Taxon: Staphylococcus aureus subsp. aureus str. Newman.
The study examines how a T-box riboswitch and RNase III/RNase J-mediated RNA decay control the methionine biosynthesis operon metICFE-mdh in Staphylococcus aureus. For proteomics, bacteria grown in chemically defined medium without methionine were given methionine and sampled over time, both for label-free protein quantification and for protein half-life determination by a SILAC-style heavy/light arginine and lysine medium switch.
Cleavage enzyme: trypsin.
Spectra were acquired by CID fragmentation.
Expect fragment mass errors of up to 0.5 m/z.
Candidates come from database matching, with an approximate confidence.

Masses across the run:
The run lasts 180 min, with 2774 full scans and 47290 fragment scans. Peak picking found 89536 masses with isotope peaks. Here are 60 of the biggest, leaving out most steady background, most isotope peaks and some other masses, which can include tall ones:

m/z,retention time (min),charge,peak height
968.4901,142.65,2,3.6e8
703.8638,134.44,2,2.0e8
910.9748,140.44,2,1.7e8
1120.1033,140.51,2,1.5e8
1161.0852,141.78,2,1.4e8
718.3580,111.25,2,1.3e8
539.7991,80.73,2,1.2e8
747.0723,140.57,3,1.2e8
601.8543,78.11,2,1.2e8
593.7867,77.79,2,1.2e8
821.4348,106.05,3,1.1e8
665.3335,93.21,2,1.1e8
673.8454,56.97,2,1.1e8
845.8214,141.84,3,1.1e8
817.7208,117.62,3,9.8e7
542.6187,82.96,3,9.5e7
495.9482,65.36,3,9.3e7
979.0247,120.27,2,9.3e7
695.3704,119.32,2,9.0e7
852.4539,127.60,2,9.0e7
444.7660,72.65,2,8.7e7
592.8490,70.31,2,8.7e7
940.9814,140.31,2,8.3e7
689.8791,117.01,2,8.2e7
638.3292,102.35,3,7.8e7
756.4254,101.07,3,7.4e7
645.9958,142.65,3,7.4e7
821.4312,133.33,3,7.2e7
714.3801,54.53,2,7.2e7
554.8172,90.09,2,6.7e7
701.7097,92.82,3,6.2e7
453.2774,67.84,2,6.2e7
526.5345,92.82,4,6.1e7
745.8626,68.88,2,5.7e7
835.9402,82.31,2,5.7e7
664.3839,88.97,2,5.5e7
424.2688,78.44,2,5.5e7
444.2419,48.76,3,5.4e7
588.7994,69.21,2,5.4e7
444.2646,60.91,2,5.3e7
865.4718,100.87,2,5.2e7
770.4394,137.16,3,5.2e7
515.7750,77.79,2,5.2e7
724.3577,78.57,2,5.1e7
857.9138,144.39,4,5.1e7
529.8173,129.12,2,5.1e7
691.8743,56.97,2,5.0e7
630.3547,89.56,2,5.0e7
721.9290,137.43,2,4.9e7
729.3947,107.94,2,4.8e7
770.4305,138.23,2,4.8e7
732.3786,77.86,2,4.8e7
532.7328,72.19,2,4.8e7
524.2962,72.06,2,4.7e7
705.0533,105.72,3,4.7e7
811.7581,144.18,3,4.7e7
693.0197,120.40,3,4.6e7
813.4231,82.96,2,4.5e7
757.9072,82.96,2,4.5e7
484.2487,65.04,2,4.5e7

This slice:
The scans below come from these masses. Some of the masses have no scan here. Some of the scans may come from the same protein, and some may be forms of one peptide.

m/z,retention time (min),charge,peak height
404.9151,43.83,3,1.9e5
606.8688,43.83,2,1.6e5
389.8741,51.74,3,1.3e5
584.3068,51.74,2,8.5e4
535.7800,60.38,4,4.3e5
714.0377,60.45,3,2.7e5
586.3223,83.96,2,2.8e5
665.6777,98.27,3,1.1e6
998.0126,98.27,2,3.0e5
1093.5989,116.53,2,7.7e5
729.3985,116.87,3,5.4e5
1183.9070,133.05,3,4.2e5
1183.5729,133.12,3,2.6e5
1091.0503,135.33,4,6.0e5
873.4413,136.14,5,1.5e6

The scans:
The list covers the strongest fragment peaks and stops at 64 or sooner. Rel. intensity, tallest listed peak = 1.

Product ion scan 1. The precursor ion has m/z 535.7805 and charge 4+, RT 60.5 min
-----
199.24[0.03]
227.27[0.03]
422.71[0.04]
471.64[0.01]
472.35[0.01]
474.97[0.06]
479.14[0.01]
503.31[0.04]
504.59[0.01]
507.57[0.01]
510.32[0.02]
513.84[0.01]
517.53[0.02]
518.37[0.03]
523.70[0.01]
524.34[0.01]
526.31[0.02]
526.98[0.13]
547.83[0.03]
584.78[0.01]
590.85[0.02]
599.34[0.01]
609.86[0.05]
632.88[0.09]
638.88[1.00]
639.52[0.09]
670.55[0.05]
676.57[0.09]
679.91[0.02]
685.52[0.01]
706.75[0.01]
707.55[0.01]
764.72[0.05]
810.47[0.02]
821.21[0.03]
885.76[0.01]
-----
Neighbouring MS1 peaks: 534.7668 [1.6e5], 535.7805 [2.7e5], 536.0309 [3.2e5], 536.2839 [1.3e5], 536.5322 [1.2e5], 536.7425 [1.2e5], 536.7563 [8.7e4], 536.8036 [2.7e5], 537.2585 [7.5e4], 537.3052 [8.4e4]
Annotation: [(764.72, "y14(2+)"), (821.21, "y15(2+)"), (547.83, "y15(3+)"), (609.86, "y17(3+)"), (638.88, "y18(3+)"), (676.57, "y19(3+)"), (227.27, "b2"), (632.88, "y18-H2O(3+)"), (199.24, "a2")]
Proposed peptide: ILSGELDSQTGHVSLGKNER - 90%

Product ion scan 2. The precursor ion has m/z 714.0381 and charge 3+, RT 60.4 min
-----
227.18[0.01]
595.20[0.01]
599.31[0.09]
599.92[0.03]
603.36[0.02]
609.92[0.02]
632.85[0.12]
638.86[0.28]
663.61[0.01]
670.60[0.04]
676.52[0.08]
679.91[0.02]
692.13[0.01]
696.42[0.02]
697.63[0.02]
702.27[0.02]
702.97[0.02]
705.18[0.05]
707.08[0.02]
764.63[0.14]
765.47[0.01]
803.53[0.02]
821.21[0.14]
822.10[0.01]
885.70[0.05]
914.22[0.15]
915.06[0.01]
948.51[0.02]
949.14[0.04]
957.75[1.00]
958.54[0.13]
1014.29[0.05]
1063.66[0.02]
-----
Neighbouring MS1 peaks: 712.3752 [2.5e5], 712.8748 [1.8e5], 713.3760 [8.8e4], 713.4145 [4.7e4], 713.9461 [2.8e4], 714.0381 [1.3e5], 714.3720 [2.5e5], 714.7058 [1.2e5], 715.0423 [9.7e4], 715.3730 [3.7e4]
The same neutral mass as scan 1, at another charge and at about the same time. The peaks in common include that scan's y14(2+), y15(2+), y17(3+), y18(3+) and y19(3+).
Annotation: [(599.31, "y11(2+)"), (764.63, "y14(2+)"), (821.21, "y15(2+)"), (885.70, "y16(2+)"), (914.22, "y17(2+)"), (609.92, "y17(3+)"), (957.75, "y18(2+)"), (638.86, "y18(3+)"), (1014.29, "y19(2+)"), (676.52, "y19(3+)"), (632.85, "y18-H2O(3+)")]
Proposed peptide: ILSGELDSQTGHVSLGKNER - 99%

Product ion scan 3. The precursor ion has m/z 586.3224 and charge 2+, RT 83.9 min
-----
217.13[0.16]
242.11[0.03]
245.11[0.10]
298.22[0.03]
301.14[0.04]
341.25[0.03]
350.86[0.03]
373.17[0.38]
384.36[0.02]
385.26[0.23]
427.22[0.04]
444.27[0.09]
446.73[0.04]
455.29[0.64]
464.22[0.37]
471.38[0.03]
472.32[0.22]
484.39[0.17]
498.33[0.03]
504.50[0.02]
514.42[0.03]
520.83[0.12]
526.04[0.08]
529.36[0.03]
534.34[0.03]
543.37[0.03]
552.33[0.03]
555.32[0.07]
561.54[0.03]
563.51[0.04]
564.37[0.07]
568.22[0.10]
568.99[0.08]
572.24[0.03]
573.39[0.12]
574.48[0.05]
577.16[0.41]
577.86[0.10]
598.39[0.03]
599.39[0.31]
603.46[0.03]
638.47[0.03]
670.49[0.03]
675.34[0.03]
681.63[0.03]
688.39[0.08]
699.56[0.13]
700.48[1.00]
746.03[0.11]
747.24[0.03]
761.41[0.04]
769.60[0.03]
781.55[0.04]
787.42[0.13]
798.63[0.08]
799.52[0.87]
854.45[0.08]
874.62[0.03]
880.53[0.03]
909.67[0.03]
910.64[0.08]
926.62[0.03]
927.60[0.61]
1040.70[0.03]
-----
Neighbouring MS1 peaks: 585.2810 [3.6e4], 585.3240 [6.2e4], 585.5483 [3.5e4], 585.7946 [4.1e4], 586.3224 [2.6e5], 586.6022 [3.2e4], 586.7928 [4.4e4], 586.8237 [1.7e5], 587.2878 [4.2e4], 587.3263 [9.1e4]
Annotation: [(298.22, "y2"), (385.26, "y3"), (484.39, "y4"), (599.39, "y5"), (700.48, "y6"), (350.86, "y6(2+)"), (799.52, "y7"), (927.60, "y8"), (464.22, "y8(2+)"), (1040.70, "y9"), (520.83, "y9(2+)"), (245.11, "b2"), (373.17, "b3"), (472.32, "b4"), (573.39, "b5"), (688.39, "b6"), (787.42, "b7"), (874.62, "b8"), (781.55, "y7-H2O"), (910.64, "y8-NH3"), (455.29, "b4-NH3"), (555.32, "b5-H2O"), (217.13, "a2"), (444.27, "a4"), (577.16, "prec-H2O(2+)"), (574.48, "b5 isotope")]
Proposed peptide: MLQVTDVSLR[+10.0083] - 99%

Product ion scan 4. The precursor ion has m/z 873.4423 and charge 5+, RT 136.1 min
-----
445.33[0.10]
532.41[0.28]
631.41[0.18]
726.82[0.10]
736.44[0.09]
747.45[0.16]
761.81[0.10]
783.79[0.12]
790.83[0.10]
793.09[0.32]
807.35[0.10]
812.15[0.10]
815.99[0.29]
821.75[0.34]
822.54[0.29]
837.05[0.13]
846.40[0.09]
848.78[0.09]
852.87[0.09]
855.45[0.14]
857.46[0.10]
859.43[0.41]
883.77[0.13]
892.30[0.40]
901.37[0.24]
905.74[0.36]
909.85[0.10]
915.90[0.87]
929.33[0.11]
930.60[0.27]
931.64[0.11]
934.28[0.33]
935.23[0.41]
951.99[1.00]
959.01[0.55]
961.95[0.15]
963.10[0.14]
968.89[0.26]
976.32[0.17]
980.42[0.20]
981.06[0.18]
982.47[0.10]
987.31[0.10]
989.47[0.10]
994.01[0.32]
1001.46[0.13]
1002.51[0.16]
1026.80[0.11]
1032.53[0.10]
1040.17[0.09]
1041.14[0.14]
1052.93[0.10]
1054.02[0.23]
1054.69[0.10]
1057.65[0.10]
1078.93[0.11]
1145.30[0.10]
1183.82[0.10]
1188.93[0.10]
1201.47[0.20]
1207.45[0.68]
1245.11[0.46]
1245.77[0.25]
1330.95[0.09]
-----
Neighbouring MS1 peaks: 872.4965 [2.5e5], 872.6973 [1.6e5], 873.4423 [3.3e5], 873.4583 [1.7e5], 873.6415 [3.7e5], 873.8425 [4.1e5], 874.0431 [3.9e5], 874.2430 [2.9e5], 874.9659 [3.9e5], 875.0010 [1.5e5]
Annotation: [(445.33, "y4"), (532.41, "y5"), (631.41, "y6"), (930.60, "y9"), (994.01, "y20(2+)"), (1188.93, "b20(2+)"), (793.09, "b20(3+)"), (915.90, "b24(3+)"), (931.64, "y9 isotope")]
Proposed peptide: RPSEEELQDLKDRYEFIGGLSPLAGTTDDQADALVSALNK at M+1 - 90%

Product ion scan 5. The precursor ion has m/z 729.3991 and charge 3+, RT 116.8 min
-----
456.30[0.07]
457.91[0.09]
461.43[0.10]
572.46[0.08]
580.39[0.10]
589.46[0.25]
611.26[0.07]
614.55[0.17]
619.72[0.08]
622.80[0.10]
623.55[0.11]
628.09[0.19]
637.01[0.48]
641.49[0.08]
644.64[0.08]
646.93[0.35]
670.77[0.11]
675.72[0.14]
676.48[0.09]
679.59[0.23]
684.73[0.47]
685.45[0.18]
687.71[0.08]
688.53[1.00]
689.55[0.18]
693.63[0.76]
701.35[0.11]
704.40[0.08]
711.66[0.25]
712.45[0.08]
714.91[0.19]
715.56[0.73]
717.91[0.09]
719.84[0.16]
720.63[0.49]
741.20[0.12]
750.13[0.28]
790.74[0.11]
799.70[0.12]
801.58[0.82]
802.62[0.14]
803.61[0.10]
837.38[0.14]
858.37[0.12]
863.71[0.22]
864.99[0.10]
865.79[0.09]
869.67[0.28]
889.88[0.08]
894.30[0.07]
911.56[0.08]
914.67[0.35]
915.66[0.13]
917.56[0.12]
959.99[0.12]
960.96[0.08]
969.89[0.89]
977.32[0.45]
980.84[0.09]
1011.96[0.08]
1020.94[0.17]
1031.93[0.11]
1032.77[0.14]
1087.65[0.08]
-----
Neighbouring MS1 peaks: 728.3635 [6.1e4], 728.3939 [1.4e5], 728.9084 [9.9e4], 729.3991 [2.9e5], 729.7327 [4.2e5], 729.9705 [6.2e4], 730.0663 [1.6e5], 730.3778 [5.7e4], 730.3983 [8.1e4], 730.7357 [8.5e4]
Annotation: [(461.43, "y4"), (589.46, "y5"), (688.53, "y6"), (801.58, "y7"), (914.67, "y8"), (969.89, "y17(2+)"), (646.93, "y17(3+)"), (580.39, "b10(2+)"), (637.01, "b11(2+)"), (693.63, "b12(2+)"), (750.13, "b13(2+)"), (799.70, "b14(2+)"), (863.71, "b15(2+)"), (977.32, "b17(2+)"), (689.55, "y6 isotope"), (802.62, "y7 isotope"), (915.66, "y8 isotope")]
Proposed peptide: FTPEREIGNDLLIVQNLSK - 99%

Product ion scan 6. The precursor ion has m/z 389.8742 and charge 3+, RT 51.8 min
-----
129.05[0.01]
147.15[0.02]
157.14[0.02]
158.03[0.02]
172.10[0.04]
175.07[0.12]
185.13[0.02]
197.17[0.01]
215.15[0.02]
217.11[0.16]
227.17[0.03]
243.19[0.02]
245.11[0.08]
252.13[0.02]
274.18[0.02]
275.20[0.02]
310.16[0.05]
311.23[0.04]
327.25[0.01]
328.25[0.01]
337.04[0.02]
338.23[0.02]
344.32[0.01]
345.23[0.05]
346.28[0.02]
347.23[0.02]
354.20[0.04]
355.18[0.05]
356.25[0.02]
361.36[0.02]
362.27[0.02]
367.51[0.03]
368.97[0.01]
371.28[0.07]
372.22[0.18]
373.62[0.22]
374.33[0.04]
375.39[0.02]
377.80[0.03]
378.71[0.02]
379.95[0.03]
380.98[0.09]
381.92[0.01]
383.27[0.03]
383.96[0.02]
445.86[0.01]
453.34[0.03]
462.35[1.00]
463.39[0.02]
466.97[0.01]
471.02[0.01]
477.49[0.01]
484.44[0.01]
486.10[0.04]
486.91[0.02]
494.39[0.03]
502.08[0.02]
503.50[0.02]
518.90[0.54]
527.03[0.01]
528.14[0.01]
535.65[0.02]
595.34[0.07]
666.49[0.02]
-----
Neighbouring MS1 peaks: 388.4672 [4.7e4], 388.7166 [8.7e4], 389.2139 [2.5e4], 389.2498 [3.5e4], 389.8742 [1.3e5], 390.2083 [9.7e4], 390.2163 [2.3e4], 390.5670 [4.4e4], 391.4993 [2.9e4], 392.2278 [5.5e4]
Annotation: [(147.15, "y1"), (345.23, "y6(2+)"), (462.35, "y8(2+)"), (518.90, "y9(2+)"), (245.11, "b2"), (227.17, "b2-H2O"), (217.11, "a2")]
Proposed peptide: MLFSGEEVKK - 99%

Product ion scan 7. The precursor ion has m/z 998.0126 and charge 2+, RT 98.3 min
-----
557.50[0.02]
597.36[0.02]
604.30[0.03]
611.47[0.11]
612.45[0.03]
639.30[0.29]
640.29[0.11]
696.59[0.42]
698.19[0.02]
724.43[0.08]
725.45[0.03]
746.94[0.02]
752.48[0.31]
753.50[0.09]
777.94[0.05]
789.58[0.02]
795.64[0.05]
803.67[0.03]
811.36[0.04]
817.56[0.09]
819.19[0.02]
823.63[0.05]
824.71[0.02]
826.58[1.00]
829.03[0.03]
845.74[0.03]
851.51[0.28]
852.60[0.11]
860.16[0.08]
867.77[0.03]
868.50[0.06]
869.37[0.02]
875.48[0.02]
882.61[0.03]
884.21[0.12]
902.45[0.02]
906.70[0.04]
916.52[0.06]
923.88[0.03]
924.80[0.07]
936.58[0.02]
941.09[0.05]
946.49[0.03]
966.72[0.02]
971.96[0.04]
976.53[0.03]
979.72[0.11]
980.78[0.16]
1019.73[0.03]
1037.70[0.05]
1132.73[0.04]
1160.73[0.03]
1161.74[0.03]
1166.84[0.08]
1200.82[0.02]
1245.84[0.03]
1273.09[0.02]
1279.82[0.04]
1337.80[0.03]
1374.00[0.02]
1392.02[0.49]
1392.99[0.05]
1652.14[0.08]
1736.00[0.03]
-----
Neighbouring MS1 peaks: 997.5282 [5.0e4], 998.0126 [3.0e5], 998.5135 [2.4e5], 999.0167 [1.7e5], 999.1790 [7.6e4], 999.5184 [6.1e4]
Annotation: [(557.50, "y5"), (795.64, "y7"), (924.80, "y8"), (1037.70, "y9"), (1166.84, "y10"), (1392.02, "y12"), (696.59, "y12(2+)"), (1652.14, "y14"), (826.58, "y14(2+)"), (884.21, "y15(2+)"), (604.30, "b5"), (1200.82, "b10"), (1337.80, "b11"), (1736.00, "b15"), (906.70, "y8-H2O"), (1019.73, "y9-H2O"), (639.30, "y11-H2O(2+)"), (1374.00, "y12-H2O"), (817.56, "y14-H2O(2+)"), (811.36, "b7-H2O"), (1392.99, "y12 isotope")]
Proposed peptide: NNDPYPQELEHTALLIK - 99%

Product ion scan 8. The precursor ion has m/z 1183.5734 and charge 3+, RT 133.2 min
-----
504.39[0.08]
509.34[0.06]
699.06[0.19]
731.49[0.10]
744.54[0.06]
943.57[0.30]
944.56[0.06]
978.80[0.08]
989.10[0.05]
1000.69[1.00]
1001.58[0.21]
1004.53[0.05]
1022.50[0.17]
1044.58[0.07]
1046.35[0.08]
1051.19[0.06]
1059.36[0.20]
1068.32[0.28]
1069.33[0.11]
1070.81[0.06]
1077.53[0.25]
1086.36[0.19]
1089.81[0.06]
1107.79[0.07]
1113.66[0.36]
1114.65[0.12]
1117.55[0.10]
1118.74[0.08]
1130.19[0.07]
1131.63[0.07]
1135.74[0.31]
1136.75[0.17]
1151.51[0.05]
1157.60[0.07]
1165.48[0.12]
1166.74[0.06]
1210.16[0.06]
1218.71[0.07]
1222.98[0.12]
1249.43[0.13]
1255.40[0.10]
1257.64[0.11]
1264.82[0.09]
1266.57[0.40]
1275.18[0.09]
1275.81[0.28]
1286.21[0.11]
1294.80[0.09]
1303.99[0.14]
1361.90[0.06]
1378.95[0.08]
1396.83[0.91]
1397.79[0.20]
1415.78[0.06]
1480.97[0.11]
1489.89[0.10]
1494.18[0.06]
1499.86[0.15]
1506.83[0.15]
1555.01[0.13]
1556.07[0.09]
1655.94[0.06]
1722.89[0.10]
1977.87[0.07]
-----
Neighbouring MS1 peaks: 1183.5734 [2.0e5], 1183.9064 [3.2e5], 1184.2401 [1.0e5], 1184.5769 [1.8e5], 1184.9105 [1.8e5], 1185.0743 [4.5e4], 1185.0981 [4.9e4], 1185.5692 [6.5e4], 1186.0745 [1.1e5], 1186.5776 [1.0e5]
Annotation: [(504.39, "y4"), (731.49, "y6"), (943.57, "y8"), (1000.69, "y9"), (1113.66, "y10"), (1396.83, "y12"), (699.06, "y12(2+)"), (1555.01, "y14"), (1655.94, "y15"), (978.80, "y18(2+)"), (1086.36, "y20(2+)"), (1022.50, "b9"), (1135.74, "b10"), (1506.83, "b13"), (1722.89, "b15"), (1218.71, "b22(2+)"), (1275.18, "b23(2+)"), (1303.99, "b24(2+)"), (1255.40, "y23-H2O(2+)"), (1415.78, "y26-H2O(2+)"), (1004.53, "b9-H2O"), (989.10, "b18-H2O(2+)"), (1068.32, "b20-H2O(2+)"), (1294.80, "b24-H2O(2+)"), (1266.57, "b23-H2O(2+) or b23-NH3(2+)"), (944.56, "y8 isotope"), (1001.58, "y9 isotope"), (1114.65, "y10 isotope"), (1136.75, "b10 isotope"), (1397.79, "y12 isotope"), (1556.07, "y14 isotope")]
Proposed peptide: EQSNIEHIAIGWQSEGNTGTPWLGPDVQDLTR - 90%

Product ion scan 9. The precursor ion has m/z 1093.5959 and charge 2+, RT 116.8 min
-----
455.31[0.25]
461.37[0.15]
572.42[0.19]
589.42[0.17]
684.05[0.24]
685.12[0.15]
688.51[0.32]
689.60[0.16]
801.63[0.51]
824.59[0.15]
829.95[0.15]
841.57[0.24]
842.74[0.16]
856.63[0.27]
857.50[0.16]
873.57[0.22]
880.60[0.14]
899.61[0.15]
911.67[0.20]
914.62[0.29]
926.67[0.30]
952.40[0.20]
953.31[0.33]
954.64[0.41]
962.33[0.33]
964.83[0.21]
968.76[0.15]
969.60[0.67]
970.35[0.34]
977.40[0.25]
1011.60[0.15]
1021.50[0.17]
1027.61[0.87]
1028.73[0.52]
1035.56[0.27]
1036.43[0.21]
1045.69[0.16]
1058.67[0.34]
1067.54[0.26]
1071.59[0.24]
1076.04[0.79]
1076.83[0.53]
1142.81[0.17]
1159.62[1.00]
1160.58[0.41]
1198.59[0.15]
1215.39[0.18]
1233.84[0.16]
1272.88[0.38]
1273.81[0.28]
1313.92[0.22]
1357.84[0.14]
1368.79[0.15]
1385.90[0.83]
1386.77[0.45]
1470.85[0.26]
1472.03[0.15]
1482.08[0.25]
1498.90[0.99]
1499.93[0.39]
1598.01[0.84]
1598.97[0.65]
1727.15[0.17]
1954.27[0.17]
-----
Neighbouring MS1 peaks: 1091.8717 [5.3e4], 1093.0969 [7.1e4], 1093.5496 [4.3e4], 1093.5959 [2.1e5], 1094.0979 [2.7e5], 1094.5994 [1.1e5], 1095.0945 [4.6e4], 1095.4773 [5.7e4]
The same neutral mass as scan 5, in a different charge state and at about the same time. The peaks in common include scan 5's y4, y5, y6, y7, y8 and y17(2+).
Annotation: [(461.37, "y4"), (589.42, "y5"), (688.51, "y6"), (801.63, "y7"), (914.62, "y8"), (1027.61, "y9"), (1142.81, "y10"), (1313.92, "y12"), (969.60, "y17(2+)"), (873.57, "b7"), (1159.62, "b10"), (1385.90, "b12"), (1498.90, "b13"), (1598.01, "b14"), (1368.79, "b12-NH3"), (1357.84, "a12"), (1470.85, "a13"), (856.63, "y15(2+) or b7-NH3"), (689.60, "y6 isotope"), (1028.73, "y9 isotope"), (1160.58, "b10 isotope"), (1386.77, "b12 isotope"), (1499.93, "b13 isotope"), (1598.97, "b14 isotope")]
Proposed peptide: FTPEREIGNDLLIVQNLSK - 99%

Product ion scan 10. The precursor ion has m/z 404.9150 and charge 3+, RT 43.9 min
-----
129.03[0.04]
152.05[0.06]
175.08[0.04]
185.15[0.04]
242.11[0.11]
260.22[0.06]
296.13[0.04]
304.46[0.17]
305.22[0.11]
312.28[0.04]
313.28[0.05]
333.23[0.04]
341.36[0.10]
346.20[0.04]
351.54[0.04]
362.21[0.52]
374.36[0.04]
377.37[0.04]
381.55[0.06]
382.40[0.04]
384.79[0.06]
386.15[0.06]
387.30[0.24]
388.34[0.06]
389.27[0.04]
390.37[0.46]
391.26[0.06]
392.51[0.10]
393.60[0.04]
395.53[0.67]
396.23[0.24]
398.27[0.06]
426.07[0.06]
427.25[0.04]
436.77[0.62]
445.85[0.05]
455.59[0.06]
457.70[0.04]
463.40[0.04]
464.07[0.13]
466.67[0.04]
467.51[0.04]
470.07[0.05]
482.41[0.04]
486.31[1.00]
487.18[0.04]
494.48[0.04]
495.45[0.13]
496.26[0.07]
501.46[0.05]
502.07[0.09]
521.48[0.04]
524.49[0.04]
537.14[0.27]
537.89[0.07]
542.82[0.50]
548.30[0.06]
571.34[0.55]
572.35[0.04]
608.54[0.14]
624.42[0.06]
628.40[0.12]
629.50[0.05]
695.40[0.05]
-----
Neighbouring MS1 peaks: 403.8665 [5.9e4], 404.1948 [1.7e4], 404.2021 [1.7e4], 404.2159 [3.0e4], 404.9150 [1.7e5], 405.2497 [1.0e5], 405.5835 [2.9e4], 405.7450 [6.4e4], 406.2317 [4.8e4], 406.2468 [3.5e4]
Annotation: [(387.30, "y7(2+)"), (436.77, "y8(2+)"), (486.31, "y9(2+)"), (542.82, "y10(2+)"), (571.34, "y11(2+)"), (242.11, "b3"), (341.36, "b4"), (304.46, "b7-H2O(2+)")]
Proposed peptide: AGLVVANDKVVK - 99%

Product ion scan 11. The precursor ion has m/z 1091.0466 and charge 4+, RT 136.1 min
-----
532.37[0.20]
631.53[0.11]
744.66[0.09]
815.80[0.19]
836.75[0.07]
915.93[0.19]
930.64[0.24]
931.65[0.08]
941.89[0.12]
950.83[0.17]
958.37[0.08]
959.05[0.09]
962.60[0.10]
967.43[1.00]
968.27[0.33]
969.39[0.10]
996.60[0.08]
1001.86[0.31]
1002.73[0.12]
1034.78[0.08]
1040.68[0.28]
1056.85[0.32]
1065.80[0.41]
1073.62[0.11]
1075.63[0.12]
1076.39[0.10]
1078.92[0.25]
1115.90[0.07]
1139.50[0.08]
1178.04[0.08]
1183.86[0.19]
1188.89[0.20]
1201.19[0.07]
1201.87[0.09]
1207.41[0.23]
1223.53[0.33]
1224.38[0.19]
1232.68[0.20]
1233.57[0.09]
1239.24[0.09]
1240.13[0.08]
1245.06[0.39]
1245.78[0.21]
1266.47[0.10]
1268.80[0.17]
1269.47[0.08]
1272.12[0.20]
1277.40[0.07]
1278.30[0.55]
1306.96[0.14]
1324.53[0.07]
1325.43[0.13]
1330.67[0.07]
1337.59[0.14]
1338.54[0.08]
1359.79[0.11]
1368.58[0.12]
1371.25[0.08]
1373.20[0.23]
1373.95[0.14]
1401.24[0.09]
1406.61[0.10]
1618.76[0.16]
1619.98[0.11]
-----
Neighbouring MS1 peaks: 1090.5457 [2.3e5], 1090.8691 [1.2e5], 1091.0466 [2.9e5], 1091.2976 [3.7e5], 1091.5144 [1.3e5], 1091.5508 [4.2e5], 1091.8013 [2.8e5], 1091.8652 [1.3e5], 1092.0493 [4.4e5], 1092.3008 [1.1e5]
Annotation: [(532.37, "y5"), (631.53, "y6"), (744.66, "y7"), (815.80, "y8"), (930.64, "y9"), (1001.86, "y10"), (1078.92, "y22(2+)"), (1188.89, "b20(2+)"), (1337.59, "b23(2+)"), (915.93, "b24(3+)"), (1401.24, "b25(2+)"), (1040.68, "b28(3+)"), (1223.53, "b21-H2O(2+)"), (931.65, "y9 isotope"), (1002.73, "y10 isotope")]
Proposed peptide: RPSEEELQDLKDRYEFIGGLSPLAGTTDNQADALVSALNK - 90%

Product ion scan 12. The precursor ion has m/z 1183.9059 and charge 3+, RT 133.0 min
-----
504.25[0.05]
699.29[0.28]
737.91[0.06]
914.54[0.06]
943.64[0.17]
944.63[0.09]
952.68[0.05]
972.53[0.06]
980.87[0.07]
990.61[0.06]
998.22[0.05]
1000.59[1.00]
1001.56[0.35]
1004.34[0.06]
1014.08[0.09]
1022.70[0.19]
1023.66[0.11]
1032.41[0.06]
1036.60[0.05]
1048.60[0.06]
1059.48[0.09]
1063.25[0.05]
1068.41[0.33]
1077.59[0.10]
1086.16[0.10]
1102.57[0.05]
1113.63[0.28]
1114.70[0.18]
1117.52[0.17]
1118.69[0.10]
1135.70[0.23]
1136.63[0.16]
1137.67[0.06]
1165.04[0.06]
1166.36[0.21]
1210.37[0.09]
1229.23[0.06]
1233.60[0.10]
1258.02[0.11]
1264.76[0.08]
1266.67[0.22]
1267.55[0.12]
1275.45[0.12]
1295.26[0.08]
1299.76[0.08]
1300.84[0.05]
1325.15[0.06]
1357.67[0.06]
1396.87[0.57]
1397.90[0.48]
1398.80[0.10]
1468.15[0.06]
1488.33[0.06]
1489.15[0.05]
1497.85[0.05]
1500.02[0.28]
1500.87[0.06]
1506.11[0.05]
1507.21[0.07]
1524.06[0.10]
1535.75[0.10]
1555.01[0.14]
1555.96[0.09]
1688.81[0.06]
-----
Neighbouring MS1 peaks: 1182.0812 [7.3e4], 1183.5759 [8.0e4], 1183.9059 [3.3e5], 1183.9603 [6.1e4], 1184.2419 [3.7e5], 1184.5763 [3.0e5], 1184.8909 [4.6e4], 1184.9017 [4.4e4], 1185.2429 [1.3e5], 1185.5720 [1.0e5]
Annotation: [(504.25, "y4"), (943.64, "y8"), (1000.59, "y9"), (1113.63, "y10"), (1299.76, "y11"), (1396.87, "y12"), (699.29, "y12(2+)"), (1497.85, "y13"), (1555.01, "y14"), (1086.16, "y20(2+)"), (1022.70, "b9"), (1135.70, "b10"), (998.22, "b18(2+)"), (1275.45, "b23(2+)"), (1068.41, "b20-H2O(2+)"), (944.63, "y8 isotope"), (1001.56, "y9 isotope"), (1023.66, "b9 isotope"), (1114.70, "y10 isotope"), (1136.63, "b10 isotope"), (1300.84, "y11 isotope"), (1397.90, "y12 isotope"), (1555.96, "y14 isotope")]
Proposed peptide: EQSNIEHIAIGWQSEGNTGTPWLGPDVQDLTR at M+1 - 60% / EQSNIEHIAIGWQSEGN[+0.9840]TGTPWLGPDVQDLTR - 15%
The 1 Da shift has two readings: isotope or deamidation.

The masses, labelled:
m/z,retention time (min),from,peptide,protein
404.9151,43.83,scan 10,AGLVVANDKVVK,Pseudouridine synthase (A0A0H3K874)
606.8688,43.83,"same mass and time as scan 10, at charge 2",AGLVVANDKVVK,Pseudouridine synthase (A0A0H3K874)
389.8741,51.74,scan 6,MLFSGEEVKK,ABC transporter ATP-binding protein (A0A0H3KCP0)
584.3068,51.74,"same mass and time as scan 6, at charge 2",MLFSGEEVKK,ABC transporter ATP-binding protein (A0A0H3KCP0)
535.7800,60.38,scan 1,ILSGELDSQTGHVSLGKNER,ABC transporter ATP-binding protein (A0A0H3KCP0)
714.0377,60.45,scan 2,ILSGELDSQTGHVSLGKNER,ABC transporter ATP-binding protein (A0A0H3KCP0)
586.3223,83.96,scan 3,MLQVTDVSLR[+10.0083],ABC transporter ATP-binding protein (A0A0H3KCP0)
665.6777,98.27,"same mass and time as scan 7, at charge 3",NNDPYPQELEHTALLIK,cpfC
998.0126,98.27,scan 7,NNDPYPQELEHTALLIK,cpfC
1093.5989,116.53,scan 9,FTPEREIGNDLLIVQNLSK,ABC transporter ATP-binding protein (A0A0H3KCP0)
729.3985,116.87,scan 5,FTPEREIGNDLLIVQNLSK,ABC transporter ATP-binding protein (A0A0H3KCP0)
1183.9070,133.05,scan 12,EQSNIEHIAIGWQSEGNTGTPWLGPDVQDLTR at M+1 (uncertain),"cpfC, if the peptide is right"
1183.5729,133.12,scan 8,EQSNIEHIAIGWQSEGNTGTPWLGPDVQDLTR,cpfC
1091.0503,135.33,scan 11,RPSEEELQDLKDRYEFIGGLSPLAGTTDNQADALVSALNK,a variant or close relative of cpfC
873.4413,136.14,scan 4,RPSEEELQDLKDRYEFIGGLSPLAGTTDDQADALVSALNK at M+1,cpfC

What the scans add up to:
- Scans 1, 2, 3, 5, 6 and 9: 4 peptides of ABC transporter ATP-binding protein (NWMN_1303, A0A0H3KCP0). These scans cover residues 1-10, 46-65, 309-327 and 427-436 of its 533 residues.
- Scans 4, 7, 8 and 11: 4 peptides of Coproporphyrin III ferrochelatase (cpfC, P64124) or of its close relatives. Scan 12 may belong here too.